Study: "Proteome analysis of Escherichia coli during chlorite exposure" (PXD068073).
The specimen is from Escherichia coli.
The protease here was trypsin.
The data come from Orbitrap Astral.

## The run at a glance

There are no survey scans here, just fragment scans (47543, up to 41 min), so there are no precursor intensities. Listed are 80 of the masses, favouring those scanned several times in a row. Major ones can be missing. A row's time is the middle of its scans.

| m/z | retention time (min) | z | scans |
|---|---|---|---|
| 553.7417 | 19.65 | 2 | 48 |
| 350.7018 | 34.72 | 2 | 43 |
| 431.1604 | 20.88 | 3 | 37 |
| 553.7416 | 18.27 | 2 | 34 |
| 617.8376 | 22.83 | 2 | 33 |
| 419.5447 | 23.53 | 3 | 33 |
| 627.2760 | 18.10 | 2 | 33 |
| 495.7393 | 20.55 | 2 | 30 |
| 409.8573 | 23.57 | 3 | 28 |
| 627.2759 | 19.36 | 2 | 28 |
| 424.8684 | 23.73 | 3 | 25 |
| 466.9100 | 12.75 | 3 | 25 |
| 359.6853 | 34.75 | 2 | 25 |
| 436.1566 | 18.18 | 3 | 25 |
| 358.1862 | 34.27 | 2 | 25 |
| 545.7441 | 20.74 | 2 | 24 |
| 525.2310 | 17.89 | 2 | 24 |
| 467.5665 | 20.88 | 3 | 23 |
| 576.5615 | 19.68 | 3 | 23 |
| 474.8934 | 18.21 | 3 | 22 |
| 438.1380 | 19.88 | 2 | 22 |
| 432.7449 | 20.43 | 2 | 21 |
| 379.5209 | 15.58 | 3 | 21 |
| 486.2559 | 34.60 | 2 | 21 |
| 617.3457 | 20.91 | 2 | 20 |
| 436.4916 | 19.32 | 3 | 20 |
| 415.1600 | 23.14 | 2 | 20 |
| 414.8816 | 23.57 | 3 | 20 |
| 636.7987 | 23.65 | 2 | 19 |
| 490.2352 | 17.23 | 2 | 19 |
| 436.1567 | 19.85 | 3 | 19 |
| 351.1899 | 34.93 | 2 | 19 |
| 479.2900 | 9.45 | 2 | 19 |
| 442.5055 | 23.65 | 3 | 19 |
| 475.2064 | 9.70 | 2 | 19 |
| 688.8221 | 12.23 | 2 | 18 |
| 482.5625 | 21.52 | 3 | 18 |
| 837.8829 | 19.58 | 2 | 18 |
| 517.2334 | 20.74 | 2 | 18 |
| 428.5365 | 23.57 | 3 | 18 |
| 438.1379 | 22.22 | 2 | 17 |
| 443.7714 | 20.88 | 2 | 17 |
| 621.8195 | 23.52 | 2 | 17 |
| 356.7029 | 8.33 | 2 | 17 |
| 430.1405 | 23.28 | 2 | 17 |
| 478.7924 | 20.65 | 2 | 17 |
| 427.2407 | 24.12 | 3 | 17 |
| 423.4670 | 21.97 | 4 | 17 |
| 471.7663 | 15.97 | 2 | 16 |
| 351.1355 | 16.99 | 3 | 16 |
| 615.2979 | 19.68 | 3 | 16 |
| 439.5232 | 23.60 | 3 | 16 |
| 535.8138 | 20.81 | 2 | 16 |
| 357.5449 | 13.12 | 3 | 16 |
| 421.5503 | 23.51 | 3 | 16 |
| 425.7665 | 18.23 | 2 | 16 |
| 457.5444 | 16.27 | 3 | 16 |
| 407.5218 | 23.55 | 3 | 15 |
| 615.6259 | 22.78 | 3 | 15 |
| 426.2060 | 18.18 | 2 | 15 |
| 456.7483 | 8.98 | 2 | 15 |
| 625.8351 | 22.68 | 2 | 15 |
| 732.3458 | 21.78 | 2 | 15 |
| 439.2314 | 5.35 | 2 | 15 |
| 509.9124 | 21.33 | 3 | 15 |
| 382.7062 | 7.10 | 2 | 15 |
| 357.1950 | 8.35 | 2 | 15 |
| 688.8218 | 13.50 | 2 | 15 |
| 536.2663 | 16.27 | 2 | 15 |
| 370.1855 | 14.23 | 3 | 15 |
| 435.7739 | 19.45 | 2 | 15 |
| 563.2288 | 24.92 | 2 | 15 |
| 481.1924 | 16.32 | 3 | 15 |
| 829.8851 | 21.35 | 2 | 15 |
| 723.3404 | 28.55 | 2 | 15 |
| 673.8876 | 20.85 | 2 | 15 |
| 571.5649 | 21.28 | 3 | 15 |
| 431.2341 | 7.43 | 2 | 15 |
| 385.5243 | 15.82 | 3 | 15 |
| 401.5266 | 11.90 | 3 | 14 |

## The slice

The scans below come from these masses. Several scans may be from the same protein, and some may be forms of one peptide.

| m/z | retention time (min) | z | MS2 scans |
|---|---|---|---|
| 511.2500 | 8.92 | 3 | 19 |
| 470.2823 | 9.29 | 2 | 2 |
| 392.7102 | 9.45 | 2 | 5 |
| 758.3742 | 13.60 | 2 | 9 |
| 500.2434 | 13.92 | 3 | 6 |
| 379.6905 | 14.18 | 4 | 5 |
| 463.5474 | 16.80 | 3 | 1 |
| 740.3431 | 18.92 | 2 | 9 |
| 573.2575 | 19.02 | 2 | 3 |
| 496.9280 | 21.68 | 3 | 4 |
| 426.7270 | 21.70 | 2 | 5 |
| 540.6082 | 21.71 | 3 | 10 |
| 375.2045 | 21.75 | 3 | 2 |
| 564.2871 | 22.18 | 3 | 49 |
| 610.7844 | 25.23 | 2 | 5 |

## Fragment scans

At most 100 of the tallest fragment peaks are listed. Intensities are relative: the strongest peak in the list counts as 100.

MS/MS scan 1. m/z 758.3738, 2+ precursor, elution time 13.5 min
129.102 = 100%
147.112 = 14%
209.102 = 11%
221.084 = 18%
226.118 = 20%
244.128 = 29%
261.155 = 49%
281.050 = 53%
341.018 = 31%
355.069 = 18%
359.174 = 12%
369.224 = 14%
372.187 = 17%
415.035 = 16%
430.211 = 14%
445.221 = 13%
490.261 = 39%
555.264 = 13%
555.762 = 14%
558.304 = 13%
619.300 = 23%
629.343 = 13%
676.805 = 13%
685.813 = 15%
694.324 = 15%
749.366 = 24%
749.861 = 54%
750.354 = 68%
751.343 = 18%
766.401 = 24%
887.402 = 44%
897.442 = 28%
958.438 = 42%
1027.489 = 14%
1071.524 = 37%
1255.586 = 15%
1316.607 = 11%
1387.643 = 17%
Best hit: KANMLAHMETQNK
Estimated confidence: 0.99
Interpreted peaks: y_1-H2O+ 129.102, y_1+ 147.112, int(AH) 209.102, y_2-NH3+ 244.128, y_2+ 261.155, int(NML) 359.174, y_3-NH3+ 372.187, int(ANML) 430.211, b_4+ 445.221, y_4+ 490.261, b_10-H2O++ 555.264, b_10-H2O++ M+1 555.762, b_5+ 558.304, y_5+ 619.300, b_6+ 629.343, b_12-NH3++ 676.805, y_12-NH3++ 685.813, y_12++ 694.324, prec-H2O++ 749.366, prec-NH3++ 749.861, b_7+ 766.401, y_7+ 887.402, b_8+ 897.442, y_8+ 958.438, y_9+ 1071.524, b_11+ 1255.586, y_11+ 1316.607, y_12+ 1387.643

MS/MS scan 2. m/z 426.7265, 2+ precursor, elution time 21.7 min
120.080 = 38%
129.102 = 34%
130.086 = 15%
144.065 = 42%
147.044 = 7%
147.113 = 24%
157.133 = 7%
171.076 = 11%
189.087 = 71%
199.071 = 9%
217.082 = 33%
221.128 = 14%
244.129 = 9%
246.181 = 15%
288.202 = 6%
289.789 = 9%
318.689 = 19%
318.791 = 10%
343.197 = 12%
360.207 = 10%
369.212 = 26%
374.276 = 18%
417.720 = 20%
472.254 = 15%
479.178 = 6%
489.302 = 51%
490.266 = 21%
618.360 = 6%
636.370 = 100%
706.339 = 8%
Best hit: DTFDKVK
Estimated confidence: 0.99
Interpreted peaks: immonium F 120.080, y_1-H2O+ 129.102, y_1-NH3+ 130.086, y_1+ 147.113, a_2+ 189.087, b_2-H2O+ 199.071, b_2+ 217.082, int(DK) 244.129, y_2+ 246.181, y_5++ 318.689, int(DKV) 343.197, y_6-H2O++ 360.207, y_6++ 369.212, y_3+ 374.276, prec-H2O++ 417.720, b_4+ 479.178, y_4+ 489.302, int(FDKV) 490.266, y_5-H2O+ 618.360, y_5+ 636.370, b_6+ 706.339

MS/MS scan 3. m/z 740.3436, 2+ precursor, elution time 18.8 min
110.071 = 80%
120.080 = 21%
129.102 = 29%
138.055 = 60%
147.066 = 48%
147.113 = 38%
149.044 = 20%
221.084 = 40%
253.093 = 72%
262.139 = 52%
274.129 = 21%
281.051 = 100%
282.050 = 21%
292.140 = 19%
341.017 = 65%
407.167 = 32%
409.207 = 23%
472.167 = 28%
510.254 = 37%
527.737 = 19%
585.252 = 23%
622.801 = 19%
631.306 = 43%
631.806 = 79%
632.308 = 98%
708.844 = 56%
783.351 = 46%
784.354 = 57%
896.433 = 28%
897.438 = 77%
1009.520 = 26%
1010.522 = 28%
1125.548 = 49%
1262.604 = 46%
Best hit: AM(+15.99)HDIIASDTFDK
Estimated confidence: 0.99
Interpreted peaks: immonium H 110.071, immonium F 120.080, y_1-H2O+ 129.102, y_1+ 147.113, y_2+ 262.139, b_3-CH4SO+ 292.140, b_4-CH4SO+ 407.167, y_3+ 409.207, y_4+ 510.254, y_11++ 631.306, y_7+ 783.351, y_8+ 896.433, y_9+ 1009.520, y_9+ M+1 1010.522

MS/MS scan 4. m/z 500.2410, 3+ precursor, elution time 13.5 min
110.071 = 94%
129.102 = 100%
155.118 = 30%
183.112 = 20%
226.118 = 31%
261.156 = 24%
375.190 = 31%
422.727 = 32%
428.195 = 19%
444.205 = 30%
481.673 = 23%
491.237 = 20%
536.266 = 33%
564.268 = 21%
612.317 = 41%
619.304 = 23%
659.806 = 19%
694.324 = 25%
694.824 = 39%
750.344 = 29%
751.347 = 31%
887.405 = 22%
Best hit: KAN(-17.03)MLAHMETQNK
Estimated confidence: 0.35
Interpreted peaks: immonium H 110.071, y_1-H2O+ 129.102, b_2-NH3+ 183.112, y_2+ 261.156, b_7++ 375.190, b_4+ 428.195, y_7++ 444.205, y_9++ 536.266, b_6+ 612.317, y_5+ 619.304, y_6+ 750.344, y_7+ 887.405

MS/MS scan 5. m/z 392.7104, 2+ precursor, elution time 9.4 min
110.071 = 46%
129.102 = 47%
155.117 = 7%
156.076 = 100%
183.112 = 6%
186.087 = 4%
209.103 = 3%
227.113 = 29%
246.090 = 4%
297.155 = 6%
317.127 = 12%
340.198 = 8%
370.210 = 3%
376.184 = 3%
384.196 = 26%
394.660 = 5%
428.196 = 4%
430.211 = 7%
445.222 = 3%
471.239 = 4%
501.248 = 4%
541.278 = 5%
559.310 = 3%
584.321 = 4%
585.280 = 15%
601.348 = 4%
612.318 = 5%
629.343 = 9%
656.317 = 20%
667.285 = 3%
Against scan 1, the neutral mass is about 731.33 Da lighter. The peaks in common include that scan's b_4+ and b_6+. Moved by the same mass: that scan's y_7+ to 156.076 (y_1+ here), y_8+ to 227.113 (y_2+ here), y_9+ to 340.198 (y_3+ here), y_11+ to 585.280 (y_5+ here), y_12+ to 656.317 (y_6+ here).
Best hit: KANMLAH
Estimated confidence: 0.99
Interpreted peaks: immonium H 110.071, y_1+ 156.076, b_2-NH3+ 183.112, int(AN) 186.087, y_2-H2O+ 209.103, y_2+ 227.113, int(NM) 246.090, b_3-NH3+ 297.155, int(ANM) 317.127, y_3+ 340.198, prec-NH3++ 384.196, b_4-NH3+ 428.196, int(ANML) 430.211, b_4+ 445.222, y_4+ 471.239, b_5-NH3+ 541.278, y_5+ 585.280, a_6+ 601.348, b_6-NH3+ 612.318, b_6+ 629.343, y_6+ 656.317

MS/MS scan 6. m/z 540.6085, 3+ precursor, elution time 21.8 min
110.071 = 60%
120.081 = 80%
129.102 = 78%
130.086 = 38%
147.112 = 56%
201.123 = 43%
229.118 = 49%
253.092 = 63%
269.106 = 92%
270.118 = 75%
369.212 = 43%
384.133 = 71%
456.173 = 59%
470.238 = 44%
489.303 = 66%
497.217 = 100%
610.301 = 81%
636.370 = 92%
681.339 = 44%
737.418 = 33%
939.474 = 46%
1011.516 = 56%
Against scan 2, this peptide measures about 767.37 Da heavier. Recurring here: that scan's y_1+, y_4+, y_5+ and y_6++.
Best hit: MHDIIASDTFDKVK
Estimated confidence: 0.99
Interpreted peaks: immonium H 110.071, immonium F 120.081, y_1-H2O+ 129.102, y_1-NH3+ 130.086, y_1+ 147.112, int(DI-CO) 201.123, int(DI) 229.118, int(HD) 253.092, b_2+ 269.106, y_6++ 369.212, b_3+ 384.133, y_8++ 470.238, y_4+ 489.303, b_4+ 497.217, b_5+ 610.301, y_5+ 636.370, b_6+ 681.339, y_6+ 737.418, y_8+ 939.474

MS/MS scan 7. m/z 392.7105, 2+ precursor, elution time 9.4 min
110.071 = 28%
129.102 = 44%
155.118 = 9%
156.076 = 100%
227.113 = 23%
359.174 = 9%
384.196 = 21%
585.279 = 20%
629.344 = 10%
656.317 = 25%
The same precursor as scan 5 and at about the same time. Shared peaks include scan 5's b_6+, y_1+, y_2+, y_5+ and y_6+.
Best hit: KANMLAH
Estimated confidence: 0.99
Interpreted peaks: immonium H 110.071, y_1+ 156.076, y_2+ 227.113, int(NML) 359.174, prec-NH3++ 384.196, y_5+ 585.279, b_6+ 629.344, y_6+ 656.317

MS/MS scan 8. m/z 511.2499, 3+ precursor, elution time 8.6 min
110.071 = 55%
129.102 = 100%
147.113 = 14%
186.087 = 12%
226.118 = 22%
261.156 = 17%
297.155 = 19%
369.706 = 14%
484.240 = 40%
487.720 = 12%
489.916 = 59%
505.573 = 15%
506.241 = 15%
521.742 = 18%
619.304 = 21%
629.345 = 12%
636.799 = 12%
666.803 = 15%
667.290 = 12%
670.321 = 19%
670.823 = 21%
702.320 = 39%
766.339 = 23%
Compared with scan 1, the neutral mass is about 15.99 Da heavier. Shared peaks include scan 1's b_6+, y_1+, y_2+ and y_5+. Moved by the same mass, divided by the ion's charge: that scan's y_12++ to 702.320.
Best hit: KANMLAHM(+15.99)ETQNK
Estimated confidence: 0.99
Interpreted peaks: immonium H 110.071, y_1-H2O+ 129.102, y_1+ 147.113, int(AN) 186.087, y_2+ 261.156, b_3-NH3+ 297.155, y_8++ 487.720, prec-CH4SO+++ 489.916, prec-NH3+++ 505.573, b_9++ 521.742, y_5+ 619.304, b_6+ 629.345, y_11++ 666.803, y_12-CH4SO++ 670.321, y_12-CH4SO++ M+1 670.823, y_12++ 702.320, y_6+ 766.339

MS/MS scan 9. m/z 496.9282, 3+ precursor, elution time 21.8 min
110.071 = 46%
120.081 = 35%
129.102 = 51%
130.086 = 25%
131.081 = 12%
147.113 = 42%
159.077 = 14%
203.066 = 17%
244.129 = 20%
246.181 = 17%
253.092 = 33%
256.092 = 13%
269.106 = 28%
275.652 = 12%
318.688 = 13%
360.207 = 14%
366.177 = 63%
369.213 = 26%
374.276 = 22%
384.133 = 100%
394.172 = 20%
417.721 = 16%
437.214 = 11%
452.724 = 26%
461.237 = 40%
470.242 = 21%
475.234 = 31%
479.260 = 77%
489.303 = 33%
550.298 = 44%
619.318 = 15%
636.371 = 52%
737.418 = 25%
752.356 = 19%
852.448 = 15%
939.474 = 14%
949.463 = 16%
Relative to scan 6, this peptide measures about 131.04 Da lighter. The peaks in common include that scan's y_1+, y_4+, y_5+, y_6+, y_6++, y_8+ and y_8++. Shifted by that mass: scan 6's b_3+ to 253.092 (b_2+ here), b_4+ to 366.177 (b_3+ here), b_5+ to 479.260 (b_4+ here), b_6+ to 550.298 (b_5+ here).
Best hit: HDIIASDTFDKVK
Estimated confidence: 0.99
Interpreted peaks: immonium H 110.071, immonium F 120.081, y_1-H2O+ 129.102, y_1-NH3+ 130.086, int(AS-CO) 131.081, y_1+ 147.113, int(AS) 159.077, int(SD) 203.066, int(DK) 244.129, y_2+ 246.181, b_2+ 253.092, b_5++ 275.652, y_5++ 318.688, y_6-H2O++ 360.207, b_3+ 366.177, y_6++ 369.213, y_3+ 374.276, y_7-H2O++ 417.721, y_8-H2O++ 461.237, y_8++ 470.242, b_4+ 479.260, y_4+ 489.303, b_5+ 550.298, b_6-H2O+ 619.318, y_5+ 636.371, y_6+ 737.418, b_7+ 752.356, y_7+ 852.448, y_8+ 939.474

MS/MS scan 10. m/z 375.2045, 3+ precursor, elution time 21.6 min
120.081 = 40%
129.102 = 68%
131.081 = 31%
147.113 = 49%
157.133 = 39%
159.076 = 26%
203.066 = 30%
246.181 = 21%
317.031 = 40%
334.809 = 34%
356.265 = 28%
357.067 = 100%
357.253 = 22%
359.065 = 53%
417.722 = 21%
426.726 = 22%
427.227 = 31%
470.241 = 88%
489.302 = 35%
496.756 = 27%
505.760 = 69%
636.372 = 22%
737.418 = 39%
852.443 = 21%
Relative to scan 2, this peptide measures about 271.15 Da heavier. The peaks in common include that scan's y_1+, y_2+, y_4+ and y_5+.
Best hit: IASDTFDKVK
Estimated confidence: 0.99
Interpreted peaks: immonium F 120.081, y_1-H2O+ 129.102, int(AS-CO) 131.081, y_1+ 147.113, a_2+ 157.133, int(AS) 159.076, int(SD) 203.066, y_2+ 246.181, y_3-H2O+ 356.265, y_7-H2O++ 417.722, y_7++ 426.726, y_8++ 470.241, y_4+ 489.302, y_9-H2O++ 496.756, y_9++ 505.760, y_5+ 636.372, y_6+ 737.418, y_7+ 852.443

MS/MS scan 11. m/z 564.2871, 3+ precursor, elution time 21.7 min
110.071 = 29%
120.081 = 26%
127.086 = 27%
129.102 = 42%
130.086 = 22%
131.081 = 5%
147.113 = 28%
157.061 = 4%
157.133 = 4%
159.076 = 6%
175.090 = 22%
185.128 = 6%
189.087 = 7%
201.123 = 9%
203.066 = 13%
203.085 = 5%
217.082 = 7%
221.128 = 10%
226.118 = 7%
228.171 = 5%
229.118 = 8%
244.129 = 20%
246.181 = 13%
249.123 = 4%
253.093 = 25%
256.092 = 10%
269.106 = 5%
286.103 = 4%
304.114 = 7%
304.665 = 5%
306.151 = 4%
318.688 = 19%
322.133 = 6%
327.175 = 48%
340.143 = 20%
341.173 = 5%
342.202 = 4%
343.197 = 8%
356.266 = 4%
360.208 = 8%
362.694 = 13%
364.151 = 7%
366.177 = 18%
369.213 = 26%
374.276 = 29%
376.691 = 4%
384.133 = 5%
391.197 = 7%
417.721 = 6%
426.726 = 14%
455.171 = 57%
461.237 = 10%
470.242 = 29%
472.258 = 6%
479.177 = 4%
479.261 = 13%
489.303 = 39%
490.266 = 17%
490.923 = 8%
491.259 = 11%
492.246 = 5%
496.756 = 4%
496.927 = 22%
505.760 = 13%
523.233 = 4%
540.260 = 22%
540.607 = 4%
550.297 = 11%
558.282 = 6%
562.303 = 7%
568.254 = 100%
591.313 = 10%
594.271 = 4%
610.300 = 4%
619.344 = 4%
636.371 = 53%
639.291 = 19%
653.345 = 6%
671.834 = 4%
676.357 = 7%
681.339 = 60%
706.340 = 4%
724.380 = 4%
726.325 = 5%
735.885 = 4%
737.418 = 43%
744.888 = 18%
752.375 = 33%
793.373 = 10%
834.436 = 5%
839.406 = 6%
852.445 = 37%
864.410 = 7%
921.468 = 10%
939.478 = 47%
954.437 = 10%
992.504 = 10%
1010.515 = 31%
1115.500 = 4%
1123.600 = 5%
Against scan 6, the neutral mass is about 71.04 Da heavier. Shared peaks include that scan's y_1+, y_4+, y_5+, y_6+, y_6++, y_8+ and y_8++. Shifted by that mass: scan 6's b_2+ to 340.143 (b_3+ here), b_3+ to 455.171 (b_4+ here), b_4+ to 568.254 (b_5+ here), b_5+ to 681.339 (b_6+ here), b_6+ to 752.375 (b_7+ here).
Best hit: AMHDIIASDTFDKVK
Estimated confidence: 0.99
Interpreted peaks: immonium H 110.071, immonium F 120.081, y_1-H2O+ 129.102, y_1-NH3+ 130.086, int(AS-CO) 131.081, y_1+ 147.113, int(IA-CO) 157.133, int(AS) 159.076, a_2+ 175.090, int(IA) 185.128, int(DT-CO) 189.087, int(DI-CO) 201.123, int(SD) 203.066, b_2+ 203.085, int(DT) 217.082, int(TF-CO) 221.128, y_2-H2O+ 228.171, int(DI) 229.118, int(DK) 244.129, y_2+ 246.181, int(TF) 249.123, int(HD) 253.093, int(MH) 269.106, int(SDT-H2O) 286.103, int(SDT) 304.114, y_5++ 318.688, b_3-H2O+ 322.133, b_3+ 340.143, b_6++ 341.173, int(DII) 342.202, int(DKV) 343.197, y_3-H2O+ 356.266, y_6-H2O++ 360.208, int(DTF) 364.151, int(HDI) 366.177, y_6++ 369.213, y_3+ 374.276, b_7++ 376.691, int(MHD) 384.133, int(FDK) 391.197, y_7-H2O++ 417.721, y_7++ 426.726, b_4+ 455.171, y_8-H2O++ 461.237, y_8++ 470.242, int(DTFD) 479.177, int(HDII) 479.261, y_4+ 489.303, int(FDKV) 490.266, int(TFDK) 492.246, y_9-H2O++ 496.756, y_13+++ 496.927, y_9++ 505.760, a_5+ 540.260, y_14+++ 540.607, prec-H2O+++ 558.282, y_10++ 562.303, b_5+ 568.254, y_5-NH3+ 619.344, y_5+ 636.371, a_6+ 653.345, y_12++ 676.357, b_6+ 681.339, a_7+ 724.380, y_13-H2O++ 735.885, y_6+ 737.418, y_13++ 744.888, b_7+ 752.375, y_7-H2O+ 834.436, b_8+ 839.406, y_7+ 852.445, y_8-H2O+ 921.468, y_8+ 939.478, b_9+ 954.437, y_9-H2O+ 992.504, y_9+ 1010.515, y_10+ 1123.600

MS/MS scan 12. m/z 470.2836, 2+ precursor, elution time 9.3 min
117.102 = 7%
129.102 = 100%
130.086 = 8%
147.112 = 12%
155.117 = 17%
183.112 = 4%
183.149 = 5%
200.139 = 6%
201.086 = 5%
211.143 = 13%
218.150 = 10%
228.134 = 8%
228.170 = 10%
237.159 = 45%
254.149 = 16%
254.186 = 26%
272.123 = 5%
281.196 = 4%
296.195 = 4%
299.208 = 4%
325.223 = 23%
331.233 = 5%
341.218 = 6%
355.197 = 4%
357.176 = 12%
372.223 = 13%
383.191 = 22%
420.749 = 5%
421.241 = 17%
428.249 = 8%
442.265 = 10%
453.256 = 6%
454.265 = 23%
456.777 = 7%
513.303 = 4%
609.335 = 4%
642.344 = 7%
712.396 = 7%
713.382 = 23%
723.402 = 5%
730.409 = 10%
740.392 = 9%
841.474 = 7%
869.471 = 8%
Best hit: VKAE(-18.01)AQIAK
Estimated confidence: 0.80
Interpreted peaks: y_1-H2O+ 129.102, y_1-NH3+ 130.086, y_1+ 147.112, y_2-H2O+ 200.139, b_2-NH3+ 211.143, y_2+ 218.150, b_2+ 228.170, b_3-H2O+ 281.196, b_3+ 299.208, y_3+ 331.233, y_8++ 420.749, y_4-NH3+ 442.265, y_5-NH3+ 513.303, b_6+ 609.335, y_7+ 712.396

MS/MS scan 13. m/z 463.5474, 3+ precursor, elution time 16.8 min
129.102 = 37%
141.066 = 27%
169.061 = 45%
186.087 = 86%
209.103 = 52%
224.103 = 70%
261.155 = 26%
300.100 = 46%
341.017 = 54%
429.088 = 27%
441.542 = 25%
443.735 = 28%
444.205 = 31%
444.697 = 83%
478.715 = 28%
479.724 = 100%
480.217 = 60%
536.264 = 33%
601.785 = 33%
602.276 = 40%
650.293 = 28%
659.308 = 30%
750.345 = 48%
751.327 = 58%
Best hit: ANMLAHMETQ(+0.98)NK
Estimated confidence: 0.70
Alternative assignments: ANMLAHMETQN(+0.98)K (0.05); AN(+0.98)MLAHMETQNK (0.05)
Positional isomers that this scan does not fully resolve.
Interpreted peaks, taking the likeliest candidate: y_1-H2O+ 129.102, b_2-NH3+ 169.061, b_2+ 186.087, int(AH) 209.103, y_2+ 261.155, b_3-NH3+ 300.100, y_7++ 444.697, y_8++ 480.217, y_10++ 602.276, y_11-H2O++ 650.293, y_6+ 751.327

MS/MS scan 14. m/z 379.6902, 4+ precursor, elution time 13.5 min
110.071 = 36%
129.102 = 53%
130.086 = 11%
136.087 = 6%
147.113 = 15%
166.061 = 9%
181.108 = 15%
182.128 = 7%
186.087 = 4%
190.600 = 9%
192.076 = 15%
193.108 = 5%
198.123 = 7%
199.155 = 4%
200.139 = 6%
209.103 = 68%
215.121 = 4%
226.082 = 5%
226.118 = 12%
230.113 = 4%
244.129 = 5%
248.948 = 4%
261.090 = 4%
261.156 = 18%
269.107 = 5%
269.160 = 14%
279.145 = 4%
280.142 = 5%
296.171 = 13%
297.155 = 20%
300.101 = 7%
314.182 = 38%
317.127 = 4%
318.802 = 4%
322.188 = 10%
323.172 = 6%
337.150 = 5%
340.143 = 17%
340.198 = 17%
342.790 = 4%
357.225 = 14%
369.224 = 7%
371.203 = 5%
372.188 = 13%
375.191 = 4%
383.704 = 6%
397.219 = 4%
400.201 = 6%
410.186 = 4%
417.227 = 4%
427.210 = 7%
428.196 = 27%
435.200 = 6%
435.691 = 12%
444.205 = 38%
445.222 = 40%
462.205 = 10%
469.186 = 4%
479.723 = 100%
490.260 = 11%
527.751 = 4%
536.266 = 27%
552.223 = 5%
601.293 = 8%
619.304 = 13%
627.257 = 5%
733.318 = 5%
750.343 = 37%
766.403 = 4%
The same neutral mass as scan 1, in a different charge state and at about the same time. The peaks in common include that scan's b_4+, b_7+, y_1+, y_2+, y_4+ and y_5+.
Best hit: KANMLAHMETQNK
Estimated confidence: 0.99
Interpreted peaks: immonium H 110.071, y_1-H2O+ 129.102, y_1-NH3+ 130.086, y_1+ 147.113, int(AH-CO) 181.108, b_2-H2O+ 182.128, int(AN) 186.087, b_2+ 200.139, int(AH) 209.103, int(TQ) 230.113, y_2-NH3+ 244.129, int(ME) 261.090, y_2+ 261.156, int(HM) 269.107, b_3-H2O+ 296.171, b_3-NH3+ 297.155, b_3+ 314.182, int(ANM) 317.127, int(LAH) 322.188, int(AHM) 340.143, y_3-H2O+ 371.203, y_3-NH3+ 372.188, prec-H2O++++ 375.191, b_7++ 383.704, a_4+ 417.227, b_4-H2O+ 427.210, b_4-NH3+ 428.196, y_7-H2O++ 435.200, y_7-NH3++ 435.691, y_7++ 444.205, b_4+ 445.222, int(AHME) 469.186, y_8++ 479.723, y_4+ 490.260, y_9-NH3++ 527.751, y_9++ 536.266, y_5-H2O+ 601.293, y_5+ 619.304, y_6-NH3+ 733.318, y_6+ 750.343, b_7+ 766.403

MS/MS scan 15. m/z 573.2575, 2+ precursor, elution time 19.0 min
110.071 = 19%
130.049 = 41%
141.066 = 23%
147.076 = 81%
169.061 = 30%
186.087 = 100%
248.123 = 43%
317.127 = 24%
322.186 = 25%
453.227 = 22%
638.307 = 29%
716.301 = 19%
Best hit: ANMLAHMETQ
Estimated confidence: 0.99
Interpreted peaks: immonium H 110.071, y_1-NH3+ 130.049, y_1+ 147.076, b_2-NH3+ 169.061, b_2+ 186.087, y_2+ 248.123, b_3+ 317.127, int(LAH) 322.186, int(MLAH) 453.227, b_6+ 638.307, y_6+ 716.301

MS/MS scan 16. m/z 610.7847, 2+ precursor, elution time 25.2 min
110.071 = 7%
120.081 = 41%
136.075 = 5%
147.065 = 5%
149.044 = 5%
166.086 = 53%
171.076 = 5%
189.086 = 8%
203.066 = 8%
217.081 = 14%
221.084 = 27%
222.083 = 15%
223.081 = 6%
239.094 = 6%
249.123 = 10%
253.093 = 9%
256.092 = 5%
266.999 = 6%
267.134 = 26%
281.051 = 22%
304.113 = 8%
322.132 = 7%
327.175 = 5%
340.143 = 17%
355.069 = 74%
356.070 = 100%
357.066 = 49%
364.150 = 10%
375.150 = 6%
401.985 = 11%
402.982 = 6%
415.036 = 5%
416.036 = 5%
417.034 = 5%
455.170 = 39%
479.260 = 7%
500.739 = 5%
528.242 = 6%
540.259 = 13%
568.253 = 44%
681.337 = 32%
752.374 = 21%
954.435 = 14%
Against scan 11, the neutral mass is about 470.28 Da lighter. The peaks in common include scan 11's b_3+, b_4+, b_5+, b_6+, b_7+ and b_9+. Moved by the same mass: scan 11's y_5+ to 166.086 (y_1+ here), y_6+ to 267.134 (y_2+ here).
Best hit: AMHDIIASDTF
Estimated confidence: 0.99
Interpreted peaks: immonium H 110.071, immonium F 120.081, y_1+ 166.086, int(DT-CO) 189.086, int(SD) 203.066, int(DT) 217.081, y_2-H2O+ 249.123, int(HD) 253.093, y_2+ 267.134, int(SDT) 304.113, b_3-H2O+ 322.132, b_3+ 340.143, y_3-H2O+ 364.150, int(ASDT) 375.150, b_4+ 455.170, int(HDII) 479.260, y_9-H2O++ 500.739, b_10++ 528.242, a_5+ 540.259, b_5+ 568.253, b_6+ 681.337, b_7+ 752.374, b_9+ 954.435

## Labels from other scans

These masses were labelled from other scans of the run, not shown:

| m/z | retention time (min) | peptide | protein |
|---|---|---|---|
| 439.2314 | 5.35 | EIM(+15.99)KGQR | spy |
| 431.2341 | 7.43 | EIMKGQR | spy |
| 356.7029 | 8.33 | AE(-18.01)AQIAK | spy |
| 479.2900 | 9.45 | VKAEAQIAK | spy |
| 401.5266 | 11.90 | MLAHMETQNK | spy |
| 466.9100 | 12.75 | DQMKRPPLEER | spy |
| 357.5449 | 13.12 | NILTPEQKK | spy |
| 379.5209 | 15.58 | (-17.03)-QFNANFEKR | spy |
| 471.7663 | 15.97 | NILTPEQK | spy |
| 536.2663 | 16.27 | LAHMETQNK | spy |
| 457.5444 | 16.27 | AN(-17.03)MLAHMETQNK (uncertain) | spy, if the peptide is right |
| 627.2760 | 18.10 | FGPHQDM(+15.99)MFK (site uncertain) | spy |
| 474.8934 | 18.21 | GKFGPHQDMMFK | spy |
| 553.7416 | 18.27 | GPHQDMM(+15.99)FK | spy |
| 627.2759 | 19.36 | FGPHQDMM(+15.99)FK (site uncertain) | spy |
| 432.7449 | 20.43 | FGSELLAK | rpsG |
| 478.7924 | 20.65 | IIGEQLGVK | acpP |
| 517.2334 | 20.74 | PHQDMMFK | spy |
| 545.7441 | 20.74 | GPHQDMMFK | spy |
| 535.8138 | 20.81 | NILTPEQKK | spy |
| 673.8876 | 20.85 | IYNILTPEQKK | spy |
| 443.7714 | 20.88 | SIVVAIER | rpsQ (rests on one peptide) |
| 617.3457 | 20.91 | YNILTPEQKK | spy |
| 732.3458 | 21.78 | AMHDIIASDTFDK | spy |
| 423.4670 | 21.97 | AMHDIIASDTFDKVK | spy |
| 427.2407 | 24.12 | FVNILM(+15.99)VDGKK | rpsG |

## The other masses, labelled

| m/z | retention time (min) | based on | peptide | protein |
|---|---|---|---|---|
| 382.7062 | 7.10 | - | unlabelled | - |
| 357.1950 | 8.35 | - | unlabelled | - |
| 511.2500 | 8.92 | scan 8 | KANMLAHM(+15.99)ETQNK | spy |
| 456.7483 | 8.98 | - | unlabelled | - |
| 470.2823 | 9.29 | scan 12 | VKAE(-18.01)AQIAK (uncertain) | spy, if the peptide is right |
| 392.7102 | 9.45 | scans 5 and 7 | KANMLAH | spy |
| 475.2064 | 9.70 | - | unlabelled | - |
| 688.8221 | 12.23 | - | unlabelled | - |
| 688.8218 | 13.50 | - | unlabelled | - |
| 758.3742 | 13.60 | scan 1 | KANMLAHMETQNK | spy |
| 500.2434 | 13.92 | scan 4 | KAN(-17.03)MLAHMETQNK (only a guess) | spy, if the peptide is right |
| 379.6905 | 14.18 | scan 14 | KANMLAHMETQNK | spy |
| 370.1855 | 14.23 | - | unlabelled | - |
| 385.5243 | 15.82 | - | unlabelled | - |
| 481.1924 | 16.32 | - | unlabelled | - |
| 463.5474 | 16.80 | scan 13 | ANMLAHMETQ(+0.98)NK (site uncertain) | spy |
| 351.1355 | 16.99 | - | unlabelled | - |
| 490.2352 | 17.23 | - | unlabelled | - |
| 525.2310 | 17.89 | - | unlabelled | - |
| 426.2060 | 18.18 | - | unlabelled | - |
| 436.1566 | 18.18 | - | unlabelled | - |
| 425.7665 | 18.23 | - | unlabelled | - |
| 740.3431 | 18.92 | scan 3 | AM(+15.99)HDIIASDTFDK | spy |
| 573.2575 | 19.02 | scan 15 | ANMLAHMETQ | spy |
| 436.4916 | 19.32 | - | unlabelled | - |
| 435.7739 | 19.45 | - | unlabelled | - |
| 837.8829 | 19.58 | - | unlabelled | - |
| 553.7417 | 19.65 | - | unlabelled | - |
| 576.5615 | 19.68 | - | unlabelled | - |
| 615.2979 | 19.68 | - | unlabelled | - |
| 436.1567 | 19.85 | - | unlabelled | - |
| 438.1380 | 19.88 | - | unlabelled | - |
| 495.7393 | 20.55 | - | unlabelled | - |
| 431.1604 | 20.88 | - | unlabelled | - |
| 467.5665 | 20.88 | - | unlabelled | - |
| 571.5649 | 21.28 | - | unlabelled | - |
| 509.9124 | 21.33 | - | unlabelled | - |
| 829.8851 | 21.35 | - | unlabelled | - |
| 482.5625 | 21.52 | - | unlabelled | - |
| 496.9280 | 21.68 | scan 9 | HDIIASDTFDKVK | spy |
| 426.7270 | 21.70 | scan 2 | DTFDKVK | spy |
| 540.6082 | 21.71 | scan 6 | MHDIIASDTFDKVK | spy |
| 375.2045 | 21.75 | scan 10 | IASDTFDKVK | spy |
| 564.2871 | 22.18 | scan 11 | AMHDIIASDTFDKVK | spy |
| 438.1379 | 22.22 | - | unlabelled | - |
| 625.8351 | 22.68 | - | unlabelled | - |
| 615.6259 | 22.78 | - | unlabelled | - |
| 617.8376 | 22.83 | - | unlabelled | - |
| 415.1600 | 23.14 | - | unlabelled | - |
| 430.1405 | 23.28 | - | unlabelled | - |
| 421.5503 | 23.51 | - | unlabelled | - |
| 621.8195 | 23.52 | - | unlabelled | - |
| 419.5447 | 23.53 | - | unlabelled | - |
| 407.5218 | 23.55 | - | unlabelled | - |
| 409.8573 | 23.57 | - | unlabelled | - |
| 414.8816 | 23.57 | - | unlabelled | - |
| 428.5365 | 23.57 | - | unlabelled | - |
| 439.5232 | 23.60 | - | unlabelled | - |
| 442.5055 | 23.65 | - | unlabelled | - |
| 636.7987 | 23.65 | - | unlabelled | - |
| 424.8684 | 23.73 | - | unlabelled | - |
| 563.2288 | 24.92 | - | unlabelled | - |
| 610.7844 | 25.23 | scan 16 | AMHDIIASDTF | spy |
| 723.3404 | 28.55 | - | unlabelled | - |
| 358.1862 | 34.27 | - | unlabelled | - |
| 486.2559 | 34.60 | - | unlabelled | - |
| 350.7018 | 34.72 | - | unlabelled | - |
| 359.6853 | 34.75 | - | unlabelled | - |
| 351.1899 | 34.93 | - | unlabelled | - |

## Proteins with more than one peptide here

- Scans 1, 2, 3, 5, 6, 7, 8, 9, 10, 11, 13, 14, 15 and 16: 11 peptides of Periplasmic chaperone Spy (spy, P77754). These scans cover residues 86-100 and 113-125 of its 161 residues. Scans 4 and 12 may belong here too.